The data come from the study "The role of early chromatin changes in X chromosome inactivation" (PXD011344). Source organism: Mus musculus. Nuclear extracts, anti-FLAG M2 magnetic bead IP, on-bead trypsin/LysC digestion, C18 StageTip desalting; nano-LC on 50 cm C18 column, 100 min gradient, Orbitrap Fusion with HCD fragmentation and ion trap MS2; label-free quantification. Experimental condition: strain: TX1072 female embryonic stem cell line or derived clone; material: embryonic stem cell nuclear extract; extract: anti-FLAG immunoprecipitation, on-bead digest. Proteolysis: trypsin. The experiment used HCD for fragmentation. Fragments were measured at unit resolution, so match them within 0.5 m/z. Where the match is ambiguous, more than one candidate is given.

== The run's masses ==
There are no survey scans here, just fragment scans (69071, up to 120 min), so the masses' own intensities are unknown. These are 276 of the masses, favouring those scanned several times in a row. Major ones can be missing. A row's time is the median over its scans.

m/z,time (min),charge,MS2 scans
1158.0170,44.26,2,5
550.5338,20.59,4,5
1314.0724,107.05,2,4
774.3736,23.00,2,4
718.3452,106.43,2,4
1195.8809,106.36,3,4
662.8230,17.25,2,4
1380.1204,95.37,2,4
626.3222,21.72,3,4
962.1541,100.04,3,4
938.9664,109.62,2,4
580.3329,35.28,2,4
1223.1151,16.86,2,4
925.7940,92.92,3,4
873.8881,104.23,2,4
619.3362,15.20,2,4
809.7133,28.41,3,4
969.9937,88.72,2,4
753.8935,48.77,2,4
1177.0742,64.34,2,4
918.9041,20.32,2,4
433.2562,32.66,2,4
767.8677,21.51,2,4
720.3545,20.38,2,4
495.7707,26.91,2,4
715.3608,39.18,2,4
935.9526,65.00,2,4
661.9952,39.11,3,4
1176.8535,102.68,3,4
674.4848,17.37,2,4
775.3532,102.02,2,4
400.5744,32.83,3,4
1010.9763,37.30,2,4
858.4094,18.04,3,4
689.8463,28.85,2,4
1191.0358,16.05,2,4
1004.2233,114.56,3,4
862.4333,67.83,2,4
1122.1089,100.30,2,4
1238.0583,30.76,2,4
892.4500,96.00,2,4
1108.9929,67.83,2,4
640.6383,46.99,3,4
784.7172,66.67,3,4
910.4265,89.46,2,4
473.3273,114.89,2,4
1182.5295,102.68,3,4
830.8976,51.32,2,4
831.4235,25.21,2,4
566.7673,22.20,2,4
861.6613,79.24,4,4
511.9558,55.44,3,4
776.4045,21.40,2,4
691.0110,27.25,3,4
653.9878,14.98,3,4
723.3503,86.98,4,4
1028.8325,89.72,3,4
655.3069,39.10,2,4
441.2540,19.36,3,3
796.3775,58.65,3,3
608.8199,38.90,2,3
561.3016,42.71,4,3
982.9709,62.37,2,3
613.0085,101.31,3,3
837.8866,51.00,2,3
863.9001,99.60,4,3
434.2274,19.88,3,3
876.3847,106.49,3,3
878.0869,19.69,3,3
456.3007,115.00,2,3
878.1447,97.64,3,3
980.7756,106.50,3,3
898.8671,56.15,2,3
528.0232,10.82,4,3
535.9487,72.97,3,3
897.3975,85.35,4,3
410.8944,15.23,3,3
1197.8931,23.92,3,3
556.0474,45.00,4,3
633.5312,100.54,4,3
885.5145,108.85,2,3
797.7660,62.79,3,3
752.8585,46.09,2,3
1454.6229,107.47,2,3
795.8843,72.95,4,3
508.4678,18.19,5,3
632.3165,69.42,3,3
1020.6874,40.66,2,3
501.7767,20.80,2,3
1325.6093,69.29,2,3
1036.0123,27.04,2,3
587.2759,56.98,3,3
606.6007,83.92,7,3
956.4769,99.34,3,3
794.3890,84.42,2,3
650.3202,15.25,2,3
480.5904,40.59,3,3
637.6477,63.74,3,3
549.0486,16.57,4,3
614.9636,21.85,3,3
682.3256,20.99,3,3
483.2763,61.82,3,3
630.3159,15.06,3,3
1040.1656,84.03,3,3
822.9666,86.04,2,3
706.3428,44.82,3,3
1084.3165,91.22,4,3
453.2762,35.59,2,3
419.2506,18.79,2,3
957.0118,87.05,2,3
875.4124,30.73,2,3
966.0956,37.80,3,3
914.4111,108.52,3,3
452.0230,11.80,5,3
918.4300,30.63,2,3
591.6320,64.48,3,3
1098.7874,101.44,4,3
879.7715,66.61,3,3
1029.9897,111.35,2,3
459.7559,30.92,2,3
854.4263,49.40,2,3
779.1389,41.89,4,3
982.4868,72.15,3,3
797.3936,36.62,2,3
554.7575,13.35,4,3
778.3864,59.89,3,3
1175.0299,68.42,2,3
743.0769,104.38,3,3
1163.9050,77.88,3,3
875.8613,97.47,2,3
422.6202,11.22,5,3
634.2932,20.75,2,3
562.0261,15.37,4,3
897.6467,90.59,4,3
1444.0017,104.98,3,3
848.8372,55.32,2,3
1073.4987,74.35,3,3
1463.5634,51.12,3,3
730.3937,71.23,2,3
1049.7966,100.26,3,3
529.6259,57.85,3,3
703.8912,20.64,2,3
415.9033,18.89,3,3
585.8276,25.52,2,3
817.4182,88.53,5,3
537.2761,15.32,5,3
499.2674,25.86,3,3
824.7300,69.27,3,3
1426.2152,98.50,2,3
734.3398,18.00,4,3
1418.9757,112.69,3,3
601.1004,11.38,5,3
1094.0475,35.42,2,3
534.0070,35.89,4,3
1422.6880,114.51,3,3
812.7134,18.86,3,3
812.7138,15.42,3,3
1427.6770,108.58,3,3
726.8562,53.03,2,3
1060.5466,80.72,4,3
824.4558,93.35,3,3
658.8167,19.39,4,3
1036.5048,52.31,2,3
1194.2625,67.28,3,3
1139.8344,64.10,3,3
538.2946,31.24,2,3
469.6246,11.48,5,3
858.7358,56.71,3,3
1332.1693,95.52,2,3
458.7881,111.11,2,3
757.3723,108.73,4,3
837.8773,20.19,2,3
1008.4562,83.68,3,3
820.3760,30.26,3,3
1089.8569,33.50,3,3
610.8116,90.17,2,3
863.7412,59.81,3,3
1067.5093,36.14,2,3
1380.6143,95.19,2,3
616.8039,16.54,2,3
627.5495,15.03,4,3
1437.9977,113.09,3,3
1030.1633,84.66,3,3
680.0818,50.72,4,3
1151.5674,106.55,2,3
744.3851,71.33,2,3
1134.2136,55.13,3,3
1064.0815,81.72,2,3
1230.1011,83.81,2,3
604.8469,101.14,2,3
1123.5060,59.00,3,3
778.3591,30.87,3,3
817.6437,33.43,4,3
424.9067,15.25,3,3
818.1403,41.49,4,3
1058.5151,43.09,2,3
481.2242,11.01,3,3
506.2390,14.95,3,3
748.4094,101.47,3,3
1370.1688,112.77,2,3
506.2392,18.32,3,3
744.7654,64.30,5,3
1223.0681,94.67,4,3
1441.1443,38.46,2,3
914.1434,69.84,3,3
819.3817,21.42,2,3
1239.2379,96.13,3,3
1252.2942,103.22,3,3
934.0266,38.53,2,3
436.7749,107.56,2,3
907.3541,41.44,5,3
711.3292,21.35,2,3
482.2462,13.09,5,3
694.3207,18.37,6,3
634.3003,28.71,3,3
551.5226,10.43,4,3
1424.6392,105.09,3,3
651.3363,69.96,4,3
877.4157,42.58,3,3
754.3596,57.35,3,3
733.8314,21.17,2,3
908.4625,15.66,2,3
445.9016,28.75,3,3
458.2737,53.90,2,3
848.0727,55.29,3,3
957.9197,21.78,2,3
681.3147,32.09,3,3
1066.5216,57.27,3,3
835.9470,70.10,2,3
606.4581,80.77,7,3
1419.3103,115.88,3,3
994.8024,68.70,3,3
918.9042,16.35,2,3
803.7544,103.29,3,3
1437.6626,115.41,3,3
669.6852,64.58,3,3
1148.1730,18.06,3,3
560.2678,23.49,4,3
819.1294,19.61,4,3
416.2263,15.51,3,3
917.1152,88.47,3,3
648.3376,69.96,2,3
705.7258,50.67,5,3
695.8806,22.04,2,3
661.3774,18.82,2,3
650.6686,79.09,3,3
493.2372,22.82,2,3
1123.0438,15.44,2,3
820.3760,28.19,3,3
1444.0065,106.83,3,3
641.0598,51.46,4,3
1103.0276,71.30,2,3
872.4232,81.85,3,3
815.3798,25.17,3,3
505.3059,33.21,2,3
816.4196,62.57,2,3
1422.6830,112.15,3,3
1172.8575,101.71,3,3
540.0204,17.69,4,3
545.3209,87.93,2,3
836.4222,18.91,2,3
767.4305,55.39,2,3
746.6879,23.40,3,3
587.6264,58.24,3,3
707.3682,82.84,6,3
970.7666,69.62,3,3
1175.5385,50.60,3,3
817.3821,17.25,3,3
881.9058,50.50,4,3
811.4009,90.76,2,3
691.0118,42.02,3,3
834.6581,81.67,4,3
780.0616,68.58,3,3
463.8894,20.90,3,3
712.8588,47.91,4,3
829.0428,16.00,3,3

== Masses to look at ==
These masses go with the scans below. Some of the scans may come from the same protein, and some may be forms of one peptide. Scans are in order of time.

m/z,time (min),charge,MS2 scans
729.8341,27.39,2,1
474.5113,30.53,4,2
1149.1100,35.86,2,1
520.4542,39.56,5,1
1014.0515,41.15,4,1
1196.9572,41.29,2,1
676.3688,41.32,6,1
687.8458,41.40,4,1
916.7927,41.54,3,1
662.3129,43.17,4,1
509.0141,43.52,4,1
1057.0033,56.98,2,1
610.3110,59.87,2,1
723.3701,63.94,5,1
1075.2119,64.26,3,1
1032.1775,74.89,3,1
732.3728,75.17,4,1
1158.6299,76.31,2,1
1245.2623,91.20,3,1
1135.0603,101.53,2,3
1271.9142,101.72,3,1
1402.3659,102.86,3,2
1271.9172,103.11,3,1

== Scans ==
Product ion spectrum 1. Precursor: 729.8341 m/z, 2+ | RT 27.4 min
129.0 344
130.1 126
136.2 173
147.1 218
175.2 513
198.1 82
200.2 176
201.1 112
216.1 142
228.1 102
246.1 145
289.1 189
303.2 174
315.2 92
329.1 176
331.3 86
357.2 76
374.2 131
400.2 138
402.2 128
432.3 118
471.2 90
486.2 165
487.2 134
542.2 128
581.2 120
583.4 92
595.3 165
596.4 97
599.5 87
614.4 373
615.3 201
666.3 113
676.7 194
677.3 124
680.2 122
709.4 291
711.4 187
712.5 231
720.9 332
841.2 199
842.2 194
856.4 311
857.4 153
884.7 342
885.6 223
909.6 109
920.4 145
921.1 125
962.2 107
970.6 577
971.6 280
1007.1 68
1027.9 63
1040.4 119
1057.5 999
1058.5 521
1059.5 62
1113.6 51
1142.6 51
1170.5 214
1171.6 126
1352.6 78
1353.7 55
Peaks accounted for: y1 +R = 175.2, y2 +Q = 303.2, y3 +E = 432.3, y4 +Y = 595.3, y5 +N = 709.4, y6 +F = 856.4, y7 +N = 970.6, y8 +S = 1057.5, y9 +L = 1170.5, b3 +SSN = 289.1, b4 +L = 402.2, y8-NH3 = 1040.4, b5-H2O = 471.2, a2 = 147.1, a4 = 374.2, parent-H2O++ = 720.9, imm(Y) = 136.2, y6 isotope = 857.4, y7 isotope = 971.6, y8 isotope = 1058.5, y9 isotope = 1171.6
Match: SSNLSNFNYEQR (prob. 99%)

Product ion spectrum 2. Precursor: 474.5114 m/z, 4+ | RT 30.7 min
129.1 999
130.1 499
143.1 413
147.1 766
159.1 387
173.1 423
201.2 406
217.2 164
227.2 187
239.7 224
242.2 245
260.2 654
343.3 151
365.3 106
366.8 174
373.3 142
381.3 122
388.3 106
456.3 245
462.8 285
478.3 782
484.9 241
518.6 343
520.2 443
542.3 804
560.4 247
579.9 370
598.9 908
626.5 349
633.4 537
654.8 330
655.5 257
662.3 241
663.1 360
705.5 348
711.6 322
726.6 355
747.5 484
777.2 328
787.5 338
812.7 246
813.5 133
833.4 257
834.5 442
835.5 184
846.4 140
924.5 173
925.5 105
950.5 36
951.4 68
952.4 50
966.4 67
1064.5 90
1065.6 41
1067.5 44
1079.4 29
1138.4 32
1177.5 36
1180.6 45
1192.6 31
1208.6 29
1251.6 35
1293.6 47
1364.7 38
Peaks accounted for: y1 +K = 147.1, y2 +L = 260.2, y3 +I = 373.3, y7 = 787.5, y8 +H = 924.5, y8++ = 462.8, y11 +GNL = 1208.6, y12++ +D = 662.3, y13++ +K = 726.6, y13+++ = 484.9, y14++ +T = 777.2, y14+++ = 518.6, y15++ +A = 812.7, y15+++ = 542.3, y16+++ +L = 579.9, y17+++ +G = 598.9, b2 +TG = 159.1, b4 +LA = 343.3, b14++ = 705.5, y1-H2O = 129.1, y2-H2O = 242.2, y8 isotope = 925.5
Match: TGLATKDGNLHEGDIILK (prob. 99%)

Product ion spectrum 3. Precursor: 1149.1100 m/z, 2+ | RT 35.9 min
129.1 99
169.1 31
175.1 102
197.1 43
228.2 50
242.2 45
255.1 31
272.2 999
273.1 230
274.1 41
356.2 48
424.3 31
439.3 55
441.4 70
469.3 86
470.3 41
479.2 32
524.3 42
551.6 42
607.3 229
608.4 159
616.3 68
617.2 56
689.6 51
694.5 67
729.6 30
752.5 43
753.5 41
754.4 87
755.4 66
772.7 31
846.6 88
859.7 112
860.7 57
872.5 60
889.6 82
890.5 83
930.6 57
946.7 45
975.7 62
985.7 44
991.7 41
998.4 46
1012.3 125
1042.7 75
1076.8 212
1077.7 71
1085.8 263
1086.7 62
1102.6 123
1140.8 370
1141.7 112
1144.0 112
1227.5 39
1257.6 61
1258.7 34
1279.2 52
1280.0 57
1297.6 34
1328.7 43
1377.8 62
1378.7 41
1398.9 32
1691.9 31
Peaks accounted for: y3 +YEK = 439.3, y5 +PA = 607.3, y6 +F = 754.4, b5 = 616.3, b6 +L = 729.6, b12 = 1227.5, y1-H2O = 129.1, b13-NH3 = 1297.6, b14-NH3 = 1398.9
Match: KSREDLAAAVSVSTKFPAYEK (prob. 90%)

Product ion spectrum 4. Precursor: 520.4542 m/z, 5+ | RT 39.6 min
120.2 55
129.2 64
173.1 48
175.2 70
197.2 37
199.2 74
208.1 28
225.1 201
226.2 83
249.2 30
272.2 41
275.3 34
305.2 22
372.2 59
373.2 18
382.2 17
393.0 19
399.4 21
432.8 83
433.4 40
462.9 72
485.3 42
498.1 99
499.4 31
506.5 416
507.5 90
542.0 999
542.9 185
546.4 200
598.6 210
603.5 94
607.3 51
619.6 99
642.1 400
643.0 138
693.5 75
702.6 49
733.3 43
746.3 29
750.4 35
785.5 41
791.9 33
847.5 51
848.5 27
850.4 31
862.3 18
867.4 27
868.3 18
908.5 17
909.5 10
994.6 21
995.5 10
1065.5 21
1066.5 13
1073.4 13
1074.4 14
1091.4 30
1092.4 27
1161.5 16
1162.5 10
Peaks accounted for: y1 +R = 175.2, y5 = 607.3, y7++ +TR = 432.8, y9++ +AF = 542.0, y10++ +L = 598.6, y11++ +S = 642.1, b2 +SH = 225.1, b3 +F = 372.2, b6 +ECE = 733.3, b9 +KET = 1091.4, b9++ = 546.4, b12++ +PQS = 702.6, y2-NH3 = 305.2, y7-NH3 = 847.5, y8-NH3 = 994.6, y9-NH3 = 1065.5, b12-H2O++ = 693.5, b14-H2O++ = 785.5, a2 = 197.2, b13+++ or y8++ = 506.5, imm(F) = 120.2, b3 isotope = 373.2, y7-NH3 isotope = 848.5, y8-NH3 isotope = 995.5, y9-NH3 isotope = 1066.5
Match: SHFECEKETPQSLAFTRGEVFR (prob. 99%)

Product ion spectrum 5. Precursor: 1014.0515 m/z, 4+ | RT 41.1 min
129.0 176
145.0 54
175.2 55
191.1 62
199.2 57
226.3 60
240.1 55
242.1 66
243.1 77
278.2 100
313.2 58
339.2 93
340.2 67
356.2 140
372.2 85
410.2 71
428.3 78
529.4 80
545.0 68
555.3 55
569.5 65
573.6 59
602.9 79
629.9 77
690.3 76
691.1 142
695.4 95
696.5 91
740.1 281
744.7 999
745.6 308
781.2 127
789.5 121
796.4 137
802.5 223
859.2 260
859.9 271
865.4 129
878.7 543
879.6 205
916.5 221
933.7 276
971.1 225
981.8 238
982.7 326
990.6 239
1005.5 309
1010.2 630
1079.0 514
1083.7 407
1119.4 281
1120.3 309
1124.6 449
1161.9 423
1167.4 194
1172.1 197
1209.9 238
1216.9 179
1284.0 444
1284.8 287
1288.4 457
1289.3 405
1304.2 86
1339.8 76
Peaks accounted for: y3 +PQK = 372.2, y6 +PPE = 695.4, y13++ = 744.7, y18++ = 971.1, y20++ +PK = 1083.7, y21++ +A = 1119.4, y22+++ +K = 789.5, y24++ +PI = 1288.4, y24+++ = 859.2, y30+++ = 1079.0, y31+++ +H = 1124.6, y33+++ +QK = 1209.9, b2 +IE = 243.1, b3 +I = 356.2, b5 +AQ = 555.3, b5++ = 278.2, b10++ = 573.6, b13++ +YAV = 740.1, b24++ = 1284.0, b31+++ = 1120.3, y1-H2O = 129.0, b7-H2O = 802.5
Match: IEIAQKHPDIYAVPIKAPKPDAGLPPHMSSRPPEPQK (prob. 99%)

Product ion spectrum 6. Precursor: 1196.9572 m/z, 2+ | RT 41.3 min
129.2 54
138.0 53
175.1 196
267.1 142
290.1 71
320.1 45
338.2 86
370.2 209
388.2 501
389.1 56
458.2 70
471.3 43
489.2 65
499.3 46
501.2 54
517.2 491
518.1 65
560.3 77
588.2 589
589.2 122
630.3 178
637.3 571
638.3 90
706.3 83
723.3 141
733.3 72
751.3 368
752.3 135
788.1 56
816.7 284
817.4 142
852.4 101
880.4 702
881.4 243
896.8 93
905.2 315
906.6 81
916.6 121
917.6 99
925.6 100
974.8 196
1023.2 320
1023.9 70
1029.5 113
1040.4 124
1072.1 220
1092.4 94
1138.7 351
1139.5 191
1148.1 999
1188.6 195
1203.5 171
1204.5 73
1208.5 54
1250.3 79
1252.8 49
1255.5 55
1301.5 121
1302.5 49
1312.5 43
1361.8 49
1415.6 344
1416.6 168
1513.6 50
Peaks accounted for: y1 +R = 175.1, y2 +D = 290.1, y5 +PSY = 637.3, y11 = 1301.5, y13 +PD = 1513.6, y18++ = 1072.1, b3 +SYH = 388.2, b4 +E = 517.2, b5 +A = 588.2, b6 +Y = 751.3, b7 +E = 880.4, b9 +PD = 1092.4, b10 +Y = 1255.5, b11 +G = 1312.5, y6-H3PO4 = 706.3, y10-H3PO4 = 1040.4, y11-H3PO4 = 1203.5, y13-H3PO4 = 1415.6, y18-H3PO4++ = 1023.2, b3-H2O = 370.2, b4-H2O = 499.3, b6-H2O = 733.3, a4 = 489.2, a5 = 560.3, a6 = 723.3, a7 = 852.4, parent-H3PO4++ = 1148.1, b3 isotope = 389.1, b4 isotope = 518.1, b5 isotope = 589.2, y5 isotope = 638.3, b6 isotope = 752.3, b7 isotope = 881.4, y11-H3PO4 isotope = 1204.5, y11 isotope = 1302.5
Match: SYHEAYEPDYGGGYS(+79.97)PSYDR (prob. 98%)

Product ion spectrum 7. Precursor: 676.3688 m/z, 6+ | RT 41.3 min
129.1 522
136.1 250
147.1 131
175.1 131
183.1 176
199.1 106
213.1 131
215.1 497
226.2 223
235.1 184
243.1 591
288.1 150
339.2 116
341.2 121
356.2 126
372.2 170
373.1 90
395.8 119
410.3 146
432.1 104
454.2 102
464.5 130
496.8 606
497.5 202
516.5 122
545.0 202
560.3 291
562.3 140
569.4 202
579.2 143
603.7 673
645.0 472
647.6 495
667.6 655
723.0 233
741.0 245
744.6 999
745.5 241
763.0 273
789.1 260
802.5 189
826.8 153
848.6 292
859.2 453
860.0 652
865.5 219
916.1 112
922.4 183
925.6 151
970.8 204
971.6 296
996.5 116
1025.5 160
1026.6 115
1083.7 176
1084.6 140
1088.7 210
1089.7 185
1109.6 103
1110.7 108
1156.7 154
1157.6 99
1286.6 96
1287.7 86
Same neutral mass as scan 5, in a different charge state and at about the same time. Recurring here: scan 5's b2, b3, y3, y13++, y20++ and y24+++.
Peaks accounted for: y1 +K = 147.1, y3 +PQ = 372.2, y9 = 1025.5, y10 +M = 1156.7, y13++ +PPH = 744.6, y17++ = 922.4, y20++ +PKP = 1083.7, y20+++ = 723.0, y24+++ = 859.2, y26+++ +AV = 916.1, b2 +IE = 243.1, b3 +I = 356.2, y1-H2O = 129.1, b7-H2O = 802.5, a2 = 215.1, y11++ or y18+++ = 647.6, imm(Y) = 136.1, y9 isotope = 1026.6, y10 isotope = 1157.6
Match: IEIAQKHPDIYAVPIKAPKPDAGLPPHMSSRPPEPQK (prob. 99%)

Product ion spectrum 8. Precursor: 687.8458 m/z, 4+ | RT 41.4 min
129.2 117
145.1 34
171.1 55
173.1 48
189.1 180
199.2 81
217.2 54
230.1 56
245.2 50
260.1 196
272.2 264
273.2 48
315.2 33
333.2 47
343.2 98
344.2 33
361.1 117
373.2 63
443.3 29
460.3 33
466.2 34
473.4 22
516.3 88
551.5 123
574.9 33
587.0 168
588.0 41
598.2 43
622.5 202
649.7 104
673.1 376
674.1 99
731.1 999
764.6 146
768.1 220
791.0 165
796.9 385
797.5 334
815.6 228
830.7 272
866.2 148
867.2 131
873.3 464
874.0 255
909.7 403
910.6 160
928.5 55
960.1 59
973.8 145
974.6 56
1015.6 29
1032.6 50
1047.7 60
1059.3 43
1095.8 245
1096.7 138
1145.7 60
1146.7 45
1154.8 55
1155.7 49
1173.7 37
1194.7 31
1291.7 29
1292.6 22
Peaks accounted for: y2 +PR = 272.2, y8++ = 473.4, y11++ +AGV = 587.0, y12++ +A = 622.5, y13++ +T = 673.1, y17++ = 866.2, y18++ +S = 909.7, y19++ +K = 973.8, y19+++ = 649.7, y21++ +PF = 1095.8, y21+++ = 731.1, y22+++ +T = 764.6, y23++ +P = 1194.7, y23+++ = 796.9, y24+++ +T = 830.7, y26+++ +GA = 873.3, b2 +MG = 189.1, b3 +A = 260.1, b4 +T = 361.1, b9++ = 466.2, b13 = 1291.7, y8-NH3 = 928.5, b2-H2O = 171.1, b4-H2O = 343.2, a4 = 333.2, y10++ or b11-H2O++ = 551.5, y16++ or b17-H2O++ = 815.6, b13 isotope = 1292.6
Match: MGATPTPFKSTGDITAAGVTEASREPR (prob. 99%)

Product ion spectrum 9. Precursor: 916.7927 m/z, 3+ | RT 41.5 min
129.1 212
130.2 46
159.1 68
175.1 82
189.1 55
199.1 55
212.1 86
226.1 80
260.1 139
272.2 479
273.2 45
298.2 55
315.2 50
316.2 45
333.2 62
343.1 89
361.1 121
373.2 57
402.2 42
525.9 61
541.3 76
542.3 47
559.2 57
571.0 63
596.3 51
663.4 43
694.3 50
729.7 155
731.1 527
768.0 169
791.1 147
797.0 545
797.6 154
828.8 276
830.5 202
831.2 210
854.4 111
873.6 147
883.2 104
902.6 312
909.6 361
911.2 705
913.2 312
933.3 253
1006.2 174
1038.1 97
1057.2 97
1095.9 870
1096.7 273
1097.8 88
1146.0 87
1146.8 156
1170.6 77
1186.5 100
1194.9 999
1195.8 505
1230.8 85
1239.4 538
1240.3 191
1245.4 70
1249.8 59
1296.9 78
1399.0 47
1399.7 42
The same neutral mass as scan 8, at another charge and at about the same time. The peaks in common include scan 8's b4, y2, y18++, y21++, y21+++, y23++, y23+++ and y24+++.
Peaks accounted for: y1 +R = 175.1, y2 +P = 272.2, y14++ = 729.7, y18++ = 909.6, y21++ +PFK = 1095.9, y21+++ = 731.1, y22++ +T = 1146.0, y23++ +P = 1194.9, y23+++ = 797.0, y24++ +T = 1245.4, y24+++ = 830.5, y25+++ +A = 854.4, b2 +MG = 189.1, b3 +A = 260.1, b4 +T = 361.1, b6 +PT = 559.2, b19++ = 902.6, b25++ = 1239.4, y20-H2O++ = 1038.1, b4-H2O = 343.1, b6-H2O = 541.3, a4 = 333.2, parent-H2O+++ = 911.2
Match: MGATPTPFKSTGDITAAGVTEASREPR (prob. 90%)

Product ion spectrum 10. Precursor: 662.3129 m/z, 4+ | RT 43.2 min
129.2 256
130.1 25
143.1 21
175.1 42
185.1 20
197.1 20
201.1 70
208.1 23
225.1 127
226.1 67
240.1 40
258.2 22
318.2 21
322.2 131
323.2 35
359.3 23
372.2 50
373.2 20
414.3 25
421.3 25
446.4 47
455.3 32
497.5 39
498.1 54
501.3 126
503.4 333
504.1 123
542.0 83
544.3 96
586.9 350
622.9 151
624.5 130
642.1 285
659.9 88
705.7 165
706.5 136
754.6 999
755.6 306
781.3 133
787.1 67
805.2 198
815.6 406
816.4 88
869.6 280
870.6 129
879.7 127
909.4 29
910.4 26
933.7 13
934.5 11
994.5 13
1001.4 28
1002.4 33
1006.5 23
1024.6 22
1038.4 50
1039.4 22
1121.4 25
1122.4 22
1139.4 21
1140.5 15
Against scan 4, the neutral mass is about 47.99 Da heavier. Recurring here: that scan's b2, b3, y1, y9++ and y11++. Shifted by that mass: that scan's b6 to 781.3, b9 to 1139.4.
Peaks accounted for: y1 +R = 175.1, y2 +F = 322.2, y3 +V = 421.3, y9++ = 542.0, y11++ +SL = 642.1, y12++ +Q = 705.7, y13++ +P = 754.6, y13+++ = 503.4, y14++ +T = 805.2, y15++ +E = 869.6, b2 +SH = 225.1, b3 +F = 372.2, b4 +E = 501.3, b6 +C(+47.98)E = 781.3, b7 +K = 909.4, b7++ = 455.3, b8 +E = 1038.4, b9 +T = 1139.4, y17-H2O+++ = 659.9, b9-H2O = 1121.4, a2 = 197.1, y16+++ or b16-H2O+++ = 622.9, b8 isotope = 1039.4, b9 isotope = 1140.5
Match: SHFEC(+47.98)EKETPQSLAFTRGEVFR (prob. 85%); something else (prob. 15%)

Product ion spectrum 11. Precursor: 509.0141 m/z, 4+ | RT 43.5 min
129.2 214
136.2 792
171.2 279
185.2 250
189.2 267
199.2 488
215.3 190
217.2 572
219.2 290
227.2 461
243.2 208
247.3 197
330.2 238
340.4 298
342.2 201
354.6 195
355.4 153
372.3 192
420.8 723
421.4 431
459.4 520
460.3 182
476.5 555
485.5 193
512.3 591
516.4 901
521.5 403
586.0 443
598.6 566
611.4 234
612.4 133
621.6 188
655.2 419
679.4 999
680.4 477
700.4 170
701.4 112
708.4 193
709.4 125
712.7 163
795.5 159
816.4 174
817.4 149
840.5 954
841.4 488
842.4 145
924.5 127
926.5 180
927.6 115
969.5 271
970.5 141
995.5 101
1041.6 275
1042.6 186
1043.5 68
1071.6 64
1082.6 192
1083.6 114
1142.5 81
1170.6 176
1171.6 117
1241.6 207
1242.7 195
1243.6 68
Peaks accounted for: y4 = 459.4, y6 +YG = 679.4, y6++ = 340.4, b2 +VF = 247.3, b6 = 700.4, b8 +PE = 926.5, b9 +D = 1041.6, b9++ = 521.5, b10 +E = 1170.6, b10++ = 586.0, b11 +A = 1241.6, b11++ = 621.6, y1-H2O = 129.2, b3-H2O = 342.2, b9-H2O++ = 512.3, a2 = 219.2, y5 or b4 = 516.4, imm(Y) = 136.2, y4 isotope = 460.3, y6 isotope = 680.4, b8 isotope = 927.6, b9 isotope = 1042.6, b10 isotope = 1171.6, b11 isotope = 1242.7
Match: VFLRPSPEDEAIYGPNTK (prob. 99%)

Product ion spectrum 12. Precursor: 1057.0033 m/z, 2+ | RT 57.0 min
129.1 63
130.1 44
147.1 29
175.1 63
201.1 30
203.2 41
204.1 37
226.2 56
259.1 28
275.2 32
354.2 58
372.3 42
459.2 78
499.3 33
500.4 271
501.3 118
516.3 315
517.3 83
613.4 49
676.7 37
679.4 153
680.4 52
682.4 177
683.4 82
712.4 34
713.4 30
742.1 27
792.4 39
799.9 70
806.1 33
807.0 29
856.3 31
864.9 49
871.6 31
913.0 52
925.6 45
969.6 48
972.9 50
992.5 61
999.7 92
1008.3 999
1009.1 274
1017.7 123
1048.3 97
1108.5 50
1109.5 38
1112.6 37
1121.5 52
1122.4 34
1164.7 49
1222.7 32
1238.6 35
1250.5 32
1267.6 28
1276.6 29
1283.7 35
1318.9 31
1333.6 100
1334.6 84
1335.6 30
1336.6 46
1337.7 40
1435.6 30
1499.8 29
Compared with scan 11, the neutral mass is about 79.96 Da heavier. Shared peaks include scan 11's y4 and y6. Shifted by that mass: scan 11's b9 to 1121.5, b10 to 1250.5.
Peaks accounted for: y1 +K = 147.1, y4 +PNT = 459.2, y6 +YG = 679.4, y7 +I = 792.4, y9 +EA = 992.5, y12 +PED = 1333.6, b5 = 613.4, b9 = 1121.5, b10 +E = 1250.5, y1-H2O = 129.1, b6-H3PO4 = 682.4, b12-H3PO4 = 1336.6, y5 or b4 = 516.3, parent-H3PO4++ = 1008.3, parent-H2O++ = 1048.3, y6 isotope = 680.4, b6-H3PO4 isotope = 683.4, b9 isotope = 1122.4, y12 isotope = 1334.6, b12-H3PO4 isotope = 1337.7
Match: VFLRPS(+79.97)PEDEAIYGPNTK (prob. 95%)

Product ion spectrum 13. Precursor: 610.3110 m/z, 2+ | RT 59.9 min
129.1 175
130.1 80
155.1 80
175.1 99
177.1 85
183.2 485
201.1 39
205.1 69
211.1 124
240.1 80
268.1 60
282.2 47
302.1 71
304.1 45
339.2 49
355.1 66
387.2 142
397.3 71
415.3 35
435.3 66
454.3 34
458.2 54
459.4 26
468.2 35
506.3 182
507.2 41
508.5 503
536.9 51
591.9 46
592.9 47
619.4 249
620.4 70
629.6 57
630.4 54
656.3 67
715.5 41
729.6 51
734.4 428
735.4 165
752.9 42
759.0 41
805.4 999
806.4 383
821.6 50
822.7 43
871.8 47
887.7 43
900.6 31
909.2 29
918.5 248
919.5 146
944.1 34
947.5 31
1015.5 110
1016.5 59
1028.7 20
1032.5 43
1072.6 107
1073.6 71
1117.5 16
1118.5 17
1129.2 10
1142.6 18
Peaks accounted for: y1 +R = 175.1, y2 +E = 304.1, y3 +M = 435.3, y4 +A = 506.3, y5 +I = 619.4, y6 +D = 734.4, y7 +A = 805.4, y8 +I = 918.5, y9 +P = 1015.5, y9++ = 508.5, y10 +G = 1072.6, y10++ = 536.9, b2 +FG = 205.1, b3 +P = 302.1, b4 +I = 415.3, b4-H2O = 397.3, b5-H2O = 468.2, a2 = 177.1, a4 = 387.2, a5 = 458.2, y4 isotope = 507.2, y5 isotope = 620.4, y6 isotope = 735.4, y7 isotope = 806.4, y8 isotope = 919.5, y9 isotope = 1016.5, y10 isotope = 1073.6
Match: FGPIADIAMER (prob. 99%)

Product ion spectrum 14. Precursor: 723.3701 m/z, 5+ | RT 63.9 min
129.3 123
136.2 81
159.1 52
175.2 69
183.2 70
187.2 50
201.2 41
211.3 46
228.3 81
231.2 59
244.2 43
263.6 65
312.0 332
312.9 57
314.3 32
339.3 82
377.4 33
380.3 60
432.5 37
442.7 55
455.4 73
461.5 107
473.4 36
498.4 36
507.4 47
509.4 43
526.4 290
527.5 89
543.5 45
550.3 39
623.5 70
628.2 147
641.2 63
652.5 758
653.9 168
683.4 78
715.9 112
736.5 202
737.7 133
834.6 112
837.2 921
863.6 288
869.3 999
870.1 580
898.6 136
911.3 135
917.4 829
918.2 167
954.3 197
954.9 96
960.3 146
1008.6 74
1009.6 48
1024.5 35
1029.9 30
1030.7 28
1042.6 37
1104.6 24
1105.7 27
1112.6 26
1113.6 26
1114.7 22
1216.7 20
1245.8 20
Peaks accounted for: y1 +R = 175.2, y8++ = 507.4, y16+++ = 653.9, y22+++ = 869.3, y23+++ +S = 898.6, y24+++ +G = 917.4, b2 +KV = 228.3, b4 +QV = 455.4, b5 +A = 526.4, b6 +P = 623.5, b7 +L = 736.5, b9++ +QG = 461.5, b10 +S = 1008.6, b11 +P = 1105.7, y24-H2O+++ = 911.3, b2-NH3 = 211.3, b3-NH3 = 339.3, b5-NH3 = 509.4, y5++ or b6++ = 312.0, b18-H2O++ or b18-NH3++ = 954.9, b5 isotope = 527.5, b10 isotope = 1009.6
Match: KVQVAPLQGSPPLSHDDRGFEVIEEFDGRSFR (prob. 90%)

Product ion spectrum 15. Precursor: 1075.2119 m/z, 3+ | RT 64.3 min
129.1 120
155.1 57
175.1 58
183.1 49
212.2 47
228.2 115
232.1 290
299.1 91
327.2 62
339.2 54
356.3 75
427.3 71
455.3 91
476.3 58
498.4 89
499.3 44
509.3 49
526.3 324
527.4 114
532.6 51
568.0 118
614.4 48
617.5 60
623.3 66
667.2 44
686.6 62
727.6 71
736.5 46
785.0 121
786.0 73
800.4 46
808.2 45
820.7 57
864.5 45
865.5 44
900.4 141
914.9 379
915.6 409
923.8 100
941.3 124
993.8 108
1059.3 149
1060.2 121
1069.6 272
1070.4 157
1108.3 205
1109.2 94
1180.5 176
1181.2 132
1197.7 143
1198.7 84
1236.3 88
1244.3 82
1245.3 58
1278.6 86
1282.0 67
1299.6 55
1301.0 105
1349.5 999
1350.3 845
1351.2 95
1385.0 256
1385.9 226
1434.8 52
Peaks accounted for: y1 +R = 175.1, y2 +G = 232.1, y12++ = 727.6, y13++ +D = 785.0, y18++ = 1059.3, y19++ +P = 1108.3, y21++ +GS = 1180.5, y22++ +Q = 1244.3, y24++ +PL = 1349.5, y25++ +A = 1385.0, y25+++ = 923.8, b2 +KV = 228.2, b3 +Q = 356.3, b4 +V = 455.3, b5 +A = 526.3, b7 +PL = 736.5, b8 +Q = 864.5, b23++ = 1236.3, y4-H2O = 476.3, b3-NH3 = 339.2, b5-NH3 = 509.3, a4 = 427.3, a5 = 498.4, b24++ or y23++ = 1301.0, b5 isotope = 527.4
Match: KVQVAPLQGSPPLSHDDRGFEVIEEFDGR selected as M+1 (prob. 85%); something else (prob. 15%)

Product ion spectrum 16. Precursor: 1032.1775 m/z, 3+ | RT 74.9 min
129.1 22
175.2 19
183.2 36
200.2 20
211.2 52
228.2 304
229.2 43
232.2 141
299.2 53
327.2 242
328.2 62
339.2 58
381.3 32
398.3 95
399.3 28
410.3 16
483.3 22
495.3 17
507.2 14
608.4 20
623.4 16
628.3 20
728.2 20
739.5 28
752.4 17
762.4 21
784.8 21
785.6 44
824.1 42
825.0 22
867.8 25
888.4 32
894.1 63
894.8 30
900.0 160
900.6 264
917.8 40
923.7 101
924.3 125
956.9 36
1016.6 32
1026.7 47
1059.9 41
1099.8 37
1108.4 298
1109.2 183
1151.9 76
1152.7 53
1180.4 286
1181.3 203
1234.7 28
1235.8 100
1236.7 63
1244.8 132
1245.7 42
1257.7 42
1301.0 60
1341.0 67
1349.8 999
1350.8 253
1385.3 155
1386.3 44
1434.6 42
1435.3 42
Peaks accounted for: y1 +R = 175.2, y2 +G = 232.2, y5 +EFD = 623.4, y6 +E = 752.4, y19++ = 1108.4, y20++ +S = 1151.9, y21++ +G = 1180.4, y25+++ = 923.7, b2 +VQ = 228.2, b3 +V = 327.2, b4 +A = 398.3, b5 +P = 495.3, b6 +L = 608.4, b2-NH3 = 211.2, b4-NH3 = 381.3, b13-NH3 = 1257.7, a2 = 200.2, a3 = 299.2, b4 isotope = 399.3
Match: VQVAPLQGSPPLSHDDRGFEVIEEFDGR (prob. 99%)

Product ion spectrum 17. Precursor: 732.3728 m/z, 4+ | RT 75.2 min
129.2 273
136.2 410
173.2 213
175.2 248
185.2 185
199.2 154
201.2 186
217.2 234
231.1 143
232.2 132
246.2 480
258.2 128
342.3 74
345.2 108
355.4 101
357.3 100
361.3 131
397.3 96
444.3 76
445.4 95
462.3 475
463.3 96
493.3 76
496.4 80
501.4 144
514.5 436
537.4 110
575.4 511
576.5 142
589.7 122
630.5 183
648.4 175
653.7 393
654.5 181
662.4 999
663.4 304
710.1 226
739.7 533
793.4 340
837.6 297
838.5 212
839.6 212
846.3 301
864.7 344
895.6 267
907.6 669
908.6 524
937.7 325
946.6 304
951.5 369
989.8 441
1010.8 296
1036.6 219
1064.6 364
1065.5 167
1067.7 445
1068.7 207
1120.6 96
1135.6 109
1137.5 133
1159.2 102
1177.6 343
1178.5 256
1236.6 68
Peaks accounted for: y1 +R = 175.2, y2 +A = 246.2, y3 +D = 361.3, y4 +T = 462.3, y5 +L = 575.4, y6 +S = 662.4, y7 +M = 793.4, y7++ = 397.3, y8 +N = 907.6, y10 +TE = 1137.5, y11 +V = 1236.6, b2 +DG = 173.2, b5 +NLH = 537.4, b9 = 951.5, b10 +I = 1064.6, b11 +L = 1177.6, b13++ +KI = 710.1, b16++ +NGT = 846.3, b17++ +V = 895.6, b19++ +TE = 1010.8, b20++ +N = 1067.7, y4-H2O = 444.3, y10-NH3 = 1120.6, b6-H2O = 648.4, y9 or a10 = 1036.6, y4 isotope = 463.3, y5 isotope = 576.5, y6 isotope = 663.4, b10 isotope = 1065.5, b11 isotope = 1178.5
Match: DGNLHEGDIILKINGTVTENMSLTDAR (prob. 99%)

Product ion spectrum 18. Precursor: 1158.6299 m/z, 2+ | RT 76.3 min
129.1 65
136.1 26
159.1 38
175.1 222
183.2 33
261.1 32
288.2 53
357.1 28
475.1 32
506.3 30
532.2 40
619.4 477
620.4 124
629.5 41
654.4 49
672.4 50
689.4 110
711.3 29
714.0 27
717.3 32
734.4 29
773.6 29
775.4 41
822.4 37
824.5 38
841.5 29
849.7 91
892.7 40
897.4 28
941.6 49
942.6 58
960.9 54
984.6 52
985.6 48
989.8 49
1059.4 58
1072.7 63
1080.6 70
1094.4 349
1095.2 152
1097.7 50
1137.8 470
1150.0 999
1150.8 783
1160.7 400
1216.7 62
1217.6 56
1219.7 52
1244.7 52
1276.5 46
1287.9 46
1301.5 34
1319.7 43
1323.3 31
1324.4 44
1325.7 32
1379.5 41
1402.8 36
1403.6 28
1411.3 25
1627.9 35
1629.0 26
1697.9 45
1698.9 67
Against scan 13, this peptide measures about 1096.64 Da heavier. Recurring here: scan 13's y1, y4, y5, y6 and y10.
Peaks accounted for: y1 +R = 175.1, y4 +AME = 506.3, y5 +I = 619.4, y6 +D = 734.4, y10 = 1072.7, y11 +F = 1219.7, y15 = 1627.9, y16++ +R = 892.7, y20++ = 1094.4, b6 = 689.4, b9 +PVV = 984.6, b10 +L = 1097.7, b11 +F = 1244.7, b16 = 1697.9, b16++ = 849.7, y6-NH3 = 717.3, b2-H2O = 183.2, b6-NH3 = 672.4, b10-NH3 = 1080.6, parent-H2O++ = 1150.0, y5 isotope = 620.4, y15 isotope = 1629.0
Match: EAGFKRPVVLFGPIADIAMER (prob. 99%)

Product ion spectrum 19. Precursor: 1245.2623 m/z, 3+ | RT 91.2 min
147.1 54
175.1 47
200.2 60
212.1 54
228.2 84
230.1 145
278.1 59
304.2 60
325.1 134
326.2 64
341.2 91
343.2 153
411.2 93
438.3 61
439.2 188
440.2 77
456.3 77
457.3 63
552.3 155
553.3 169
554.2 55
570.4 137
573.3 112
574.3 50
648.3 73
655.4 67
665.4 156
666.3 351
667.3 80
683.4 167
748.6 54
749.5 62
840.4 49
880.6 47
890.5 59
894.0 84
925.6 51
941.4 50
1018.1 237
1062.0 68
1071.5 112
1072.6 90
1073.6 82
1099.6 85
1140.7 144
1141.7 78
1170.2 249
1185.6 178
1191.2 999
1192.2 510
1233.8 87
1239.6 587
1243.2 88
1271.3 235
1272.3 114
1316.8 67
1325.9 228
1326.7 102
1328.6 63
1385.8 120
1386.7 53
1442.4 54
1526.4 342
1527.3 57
Peaks accounted for: y1 +R = 175.1, y2 +E = 304.2, y15++ = 890.5, y18++ +VED = 1062.0, y20++ +SE = 1170.2, y22++ +SD = 1271.3, y23++ +D = 1328.6, y24++ +N = 1385.8, y27++ +PAL = 1526.4, y27+++ = 1018.1, b2 +QT = 230.1, b3 +L = 343.2, b4 +I = 456.3, b5 +N = 570.4, b6 +I = 683.4, b2-H2O = 212.1, b3-H2O = 325.1, b4-H2O = 438.3, b4-NH3 = 439.2, b5-H2O = 552.3, b5-NH3 = 553.3, b6-H2O = 665.4, b6-NH3 = 666.3, a6 = 655.4, parent-H2O+++ = 1239.6, b4-NH3 isotope = 440.2, b5-NH3 isotope = 554.2, b6-NH3 isotope = 667.3
Match: QTLINIPALNDSDSEVEDISEIESNRSFSPEER (prob. 90%)

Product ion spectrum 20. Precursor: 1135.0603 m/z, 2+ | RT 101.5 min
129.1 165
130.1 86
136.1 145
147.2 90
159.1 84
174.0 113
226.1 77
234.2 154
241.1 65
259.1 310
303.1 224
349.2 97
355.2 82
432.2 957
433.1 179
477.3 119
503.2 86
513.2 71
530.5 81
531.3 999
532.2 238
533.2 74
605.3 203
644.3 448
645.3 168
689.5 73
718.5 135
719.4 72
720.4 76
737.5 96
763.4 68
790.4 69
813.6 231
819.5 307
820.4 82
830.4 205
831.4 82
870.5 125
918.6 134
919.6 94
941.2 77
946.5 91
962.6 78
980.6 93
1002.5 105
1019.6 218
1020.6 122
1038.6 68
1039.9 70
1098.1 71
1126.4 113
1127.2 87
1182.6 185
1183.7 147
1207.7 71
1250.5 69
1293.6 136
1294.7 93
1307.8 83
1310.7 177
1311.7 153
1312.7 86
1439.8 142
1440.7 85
Peaks accounted for: y1 +K = 147.2, y2 +S = 234.2, y3 +D = 349.2, y4 +K = 477.3, y5 +Q = 605.3, y6 +L = 718.5, y7 +T = 819.5, y8 +V = 918.6, y9 +T = 1019.6, y10 +Y = 1182.6, y11 +Q = 1310.7, y12 +E = 1439.8, y12++ = 720.4, y13++ +W = 813.6, b1 +(+42.01)-M = 174.0, b2 +E = 303.1, b3 +E = 432.2, b4 +V = 531.3, b5 +I = 644.3, b6 +W = 830.4, b9 +EQY = 1250.5, y1-H2O = 129.1, b4-H2O = 513.2, a4 = 503.2, imm(Y) = 136.1, imm(W) = 159.1, b3 isotope = 433.1, b4 isotope = 532.2, b5 isotope = 645.3, y6 isotope = 719.4, y7 isotope = 820.4, b6 isotope = 831.4, y8 isotope = 919.6, y9 isotope = 1020.6, y10 isotope = 1183.7, y11 isotope = 1311.7, y12 isotope = 1440.7
Match: (+42.01)-MEEVIWEQYTVTLQKDSK (prob. 99%)

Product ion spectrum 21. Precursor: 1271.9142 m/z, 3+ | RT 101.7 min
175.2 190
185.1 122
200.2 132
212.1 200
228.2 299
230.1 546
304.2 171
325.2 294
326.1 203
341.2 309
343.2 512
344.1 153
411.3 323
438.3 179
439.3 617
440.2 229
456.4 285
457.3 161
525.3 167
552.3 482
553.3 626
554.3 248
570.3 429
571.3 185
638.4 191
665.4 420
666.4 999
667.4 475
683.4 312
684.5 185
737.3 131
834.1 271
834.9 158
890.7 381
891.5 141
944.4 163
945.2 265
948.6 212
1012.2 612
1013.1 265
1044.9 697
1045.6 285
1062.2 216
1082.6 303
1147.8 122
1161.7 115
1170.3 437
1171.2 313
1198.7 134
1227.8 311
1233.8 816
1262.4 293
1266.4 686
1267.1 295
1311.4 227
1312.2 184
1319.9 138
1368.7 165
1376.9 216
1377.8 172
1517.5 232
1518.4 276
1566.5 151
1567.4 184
Against scan 19, this peptide measures about 79.96 Da heavier. The peaks in common include that scan's b4, b5, b6, y1, y2, y15++, y18++ and y20++. Shifted by that mass, divided by the ion's charge: that scan's y22++ to 1311.4, y23++ to 1368.7, y27++ to 1566.5, y27+++ to 1044.9.
Peaks accounted for: y1 +R = 175.2, y2 +E = 304.2, y14++ = 834.1, y15++ +I = 890.7, y18++ +VED = 1062.2, y20++ +SE = 1170.3, y21++ +D = 1227.8, y22++ +S(+79.97) = 1311.4, y23++ +D = 1368.7, y27++ = 1566.5, y27+++ = 1044.9, y28+++ +I = 1082.6, b2 +QT = 230.1, b3 +L = 343.2, b4 +I = 456.4, b5 +N = 570.3, b6 +I = 683.4, y23-H3PO4++ = 1319.9, y24-H3PO4++ = 1376.9, b2-H2O = 212.1, b3-H2O = 325.2, b4-H2O = 438.3, b4-NH3 = 439.3, b5-H2O = 552.3, b5-NH3 = 553.3, b6-H2O = 665.4, b6-NH3 = 666.4, y26+++ or y17++ = 1012.2, b4-NH3 isotope = 440.2, b5-NH3 isotope = 554.3, b5 isotope = 571.3, b6-NH3 isotope = 667.4
Match: QTLINIPALNDS(+79.97)DSEVEDISEIESNRSFSPEER (prob. 85%); QTLINIPALNDSDS(+79.97)EVEDISEIESNRSFSPEER (prob. 10%)

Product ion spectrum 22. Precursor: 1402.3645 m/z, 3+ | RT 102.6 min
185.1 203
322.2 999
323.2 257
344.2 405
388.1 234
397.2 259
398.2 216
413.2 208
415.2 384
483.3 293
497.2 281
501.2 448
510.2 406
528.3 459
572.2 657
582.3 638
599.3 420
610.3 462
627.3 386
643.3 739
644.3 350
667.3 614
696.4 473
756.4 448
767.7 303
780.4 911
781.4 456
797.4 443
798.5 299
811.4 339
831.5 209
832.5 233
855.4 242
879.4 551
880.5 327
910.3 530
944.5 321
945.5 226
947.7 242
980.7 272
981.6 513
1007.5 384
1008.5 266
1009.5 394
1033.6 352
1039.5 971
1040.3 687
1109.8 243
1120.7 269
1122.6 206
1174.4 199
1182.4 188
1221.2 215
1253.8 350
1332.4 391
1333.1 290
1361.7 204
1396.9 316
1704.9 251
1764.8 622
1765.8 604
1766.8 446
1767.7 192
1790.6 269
Peaks accounted for: y2 +FR = 322.2, y6 = 780.4, y7 +V = 879.4, y8 +K = 1007.5, y9 +L = 1120.7, y11 +QI = 1361.7, y13++ +GD = 767.7, y19++ = 1109.8, y24++ = 1332.4, y25++ +E = 1396.9, b2 +LA = 185.1, b5 +GGN = 413.2, b6 +D = 528.3, b7 +V = 627.3, b9 +GI = 797.4, b10 +F = 944.5, b23++ = 1122.6, b6-H2O = 510.2, b7-NH3 = 610.3, b8-NH3 = 667.3, y20++ or y32+++ = 1174.4, y6 isotope = 781.4, y7 isotope = 880.5, b10 isotope = 945.5, y8 isotope = 1008.5
Match: LAGGNDVGIFVAGIQEGTSAEQEGLQEGDQILKVNTQDFR selected as M+1 (prob. 55%); LAGGNDVGIFVAGIQEGTSAEQEGLQ(+0.98)EGDQILKVNTQDFR (prob. 15%); LAGGNDVGIFVAGIQEGTSAEQ(+0.98)EGLQEGDQILKVNTQDFR (prob. 5%); something else (prob. 25%)

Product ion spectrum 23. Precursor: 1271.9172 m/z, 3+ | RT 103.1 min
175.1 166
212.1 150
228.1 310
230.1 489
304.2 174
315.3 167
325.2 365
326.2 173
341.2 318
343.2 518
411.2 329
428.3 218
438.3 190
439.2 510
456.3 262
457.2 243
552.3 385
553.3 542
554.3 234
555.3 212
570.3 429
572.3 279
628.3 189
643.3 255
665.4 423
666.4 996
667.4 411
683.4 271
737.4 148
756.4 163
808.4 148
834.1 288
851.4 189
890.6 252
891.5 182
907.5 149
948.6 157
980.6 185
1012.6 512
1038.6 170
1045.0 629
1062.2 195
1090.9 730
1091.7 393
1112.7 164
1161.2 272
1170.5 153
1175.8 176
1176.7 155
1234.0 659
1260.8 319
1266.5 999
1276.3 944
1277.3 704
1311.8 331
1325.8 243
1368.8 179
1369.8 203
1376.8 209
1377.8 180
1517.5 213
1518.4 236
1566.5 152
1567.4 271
The same precursor as scan 21. A modification may sit on another residue here, which would move the fragments between the two sites. Shared peaks include that scan's b5, b6, y1, y2, y15++, y18++, y23++ and y27++.
Peaks accounted for: y1 +R = 175.1, y2 +E = 304.2, y15++ = 890.6, y17++ +ED = 1012.6, y18++ +V = 1062.2, y23++ = 1368.8, y27++ = 1566.5, b2 +QT = 230.1, b3 +L = 343.2, b4 +I = 456.3, b5 +N = 570.3, b6 +I = 683.4, y20-H3PO4++ = 1161.2, y24-H3PO4++ = 1376.8, b2-H2O = 212.1, b3-H2O = 325.2, b4-H2O = 438.3, b4-NH3 = 439.2, b5-H2O = 552.3, b5-NH3 = 553.3, b6-H2O = 665.4, b6-NH3 = 666.4, a3 = 315.3, a4 = 428.3, y7 or b8 = 851.4, y26++ or y27-H3PO4++ = 1517.5, b5-NH3 isotope = 554.3, b6-NH3 isotope = 667.4
Match: QTLINIPALNDSDS(+79.97)EVEDISEIESNRSFSPEER (prob. 55%); QTLINIPALNDS(+79.97)DSEVEDISEIESNRSFSPEER (prob. 40%)

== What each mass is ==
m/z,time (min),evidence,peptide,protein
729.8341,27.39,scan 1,SSNLSNFNYEQR,Api5
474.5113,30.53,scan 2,TGLATKDGNLHEGDIILK,Tjp2
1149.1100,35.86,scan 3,KSREDLAAAVSVSTKFPAYEK,Tjp2
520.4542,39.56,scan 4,SHFECEKETPQSLAFTRGEVFR,Tjp2
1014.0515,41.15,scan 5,IEIAQKHPDIYAVPIKAPKPDAGLPPHMSSRPPEPQK,Tjp2
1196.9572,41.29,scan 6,SYHEAYEPDYGGGYS(+79.97)PSYDR,Tjp2
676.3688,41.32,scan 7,IEIAQKHPDIYAVPIKAPKPDAGLPPHMSSRPPEPQK,Tjp2
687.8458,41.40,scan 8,MGATPTPFKSTGDITAAGVTEASREPR,Tjp2
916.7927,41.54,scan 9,MGATPTPFKSTGDITAAGVTEASREPR,Tjp2
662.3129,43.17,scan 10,SHFEC(+47.98)EKETPQSLAFTRGEVFR,Tjp2
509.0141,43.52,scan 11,VFLRPSPEDEAIYGPNTK,Tjp2
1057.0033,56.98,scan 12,VFLRPS(+79.97)PEDEAIYGPNTK,Tjp2
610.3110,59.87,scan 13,FGPIADIAMER,Tjp2
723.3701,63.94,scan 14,KVQVAPLQGSPPLSHDDRGFEVIEEFDGRSFR,Tjp2
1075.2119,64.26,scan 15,KVQVAPLQGSPPLSHDDRGFEVIEEFDGR selected as M+1,Tjp2
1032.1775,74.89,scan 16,VQVAPLQGSPPLSHDDRGFEVIEEFDGR,Tjp2
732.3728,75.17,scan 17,DGNLHEGDIILKINGTVTENMSLTDAR,Tjp2
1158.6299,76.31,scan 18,EAGFKRPVVLFGPIADIAMER,Tjp2
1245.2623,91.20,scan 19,QTLINIPALNDSDSEVEDISEIESNRSFSPEER,Tjp2
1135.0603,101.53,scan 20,(+42.01)-MEEVIWEQYTVTLQKDSK,Tjp2
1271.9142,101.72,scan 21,QTLINIPALNDS(+79.97)DSEVEDISEIESNRSFSPEER (site uncertain),Tjp2
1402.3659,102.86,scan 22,LAGGNDVGIFVAGIQEGTSAEQEGLQEGDQILKVNTQDFR selected as M+1 (uncertain),"Tjp2, if the peptide is right"
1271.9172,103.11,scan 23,QTLINIPALNDSDS(+79.97)EVEDISEIESNRSFSPEER (site uncertain),Tjp2

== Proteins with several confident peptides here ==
- Scans 2, 3, 4, 5, 6, 7, 8, 9, 10, 11, 12, 13, 14, 15, 16, 17, 18, 19, 20, 21 and 23: 15 peptides of Tight junction protein 2 (Tjp2, Q9Z0U1). These scans cover residues 1-18, 98-129, 225-244, 315-347, 367-399, 432-458, 474-491, 591-612, 683-703, 708-728 and 1085-1121 of its 1167 residues. Scan 22 may belong here too.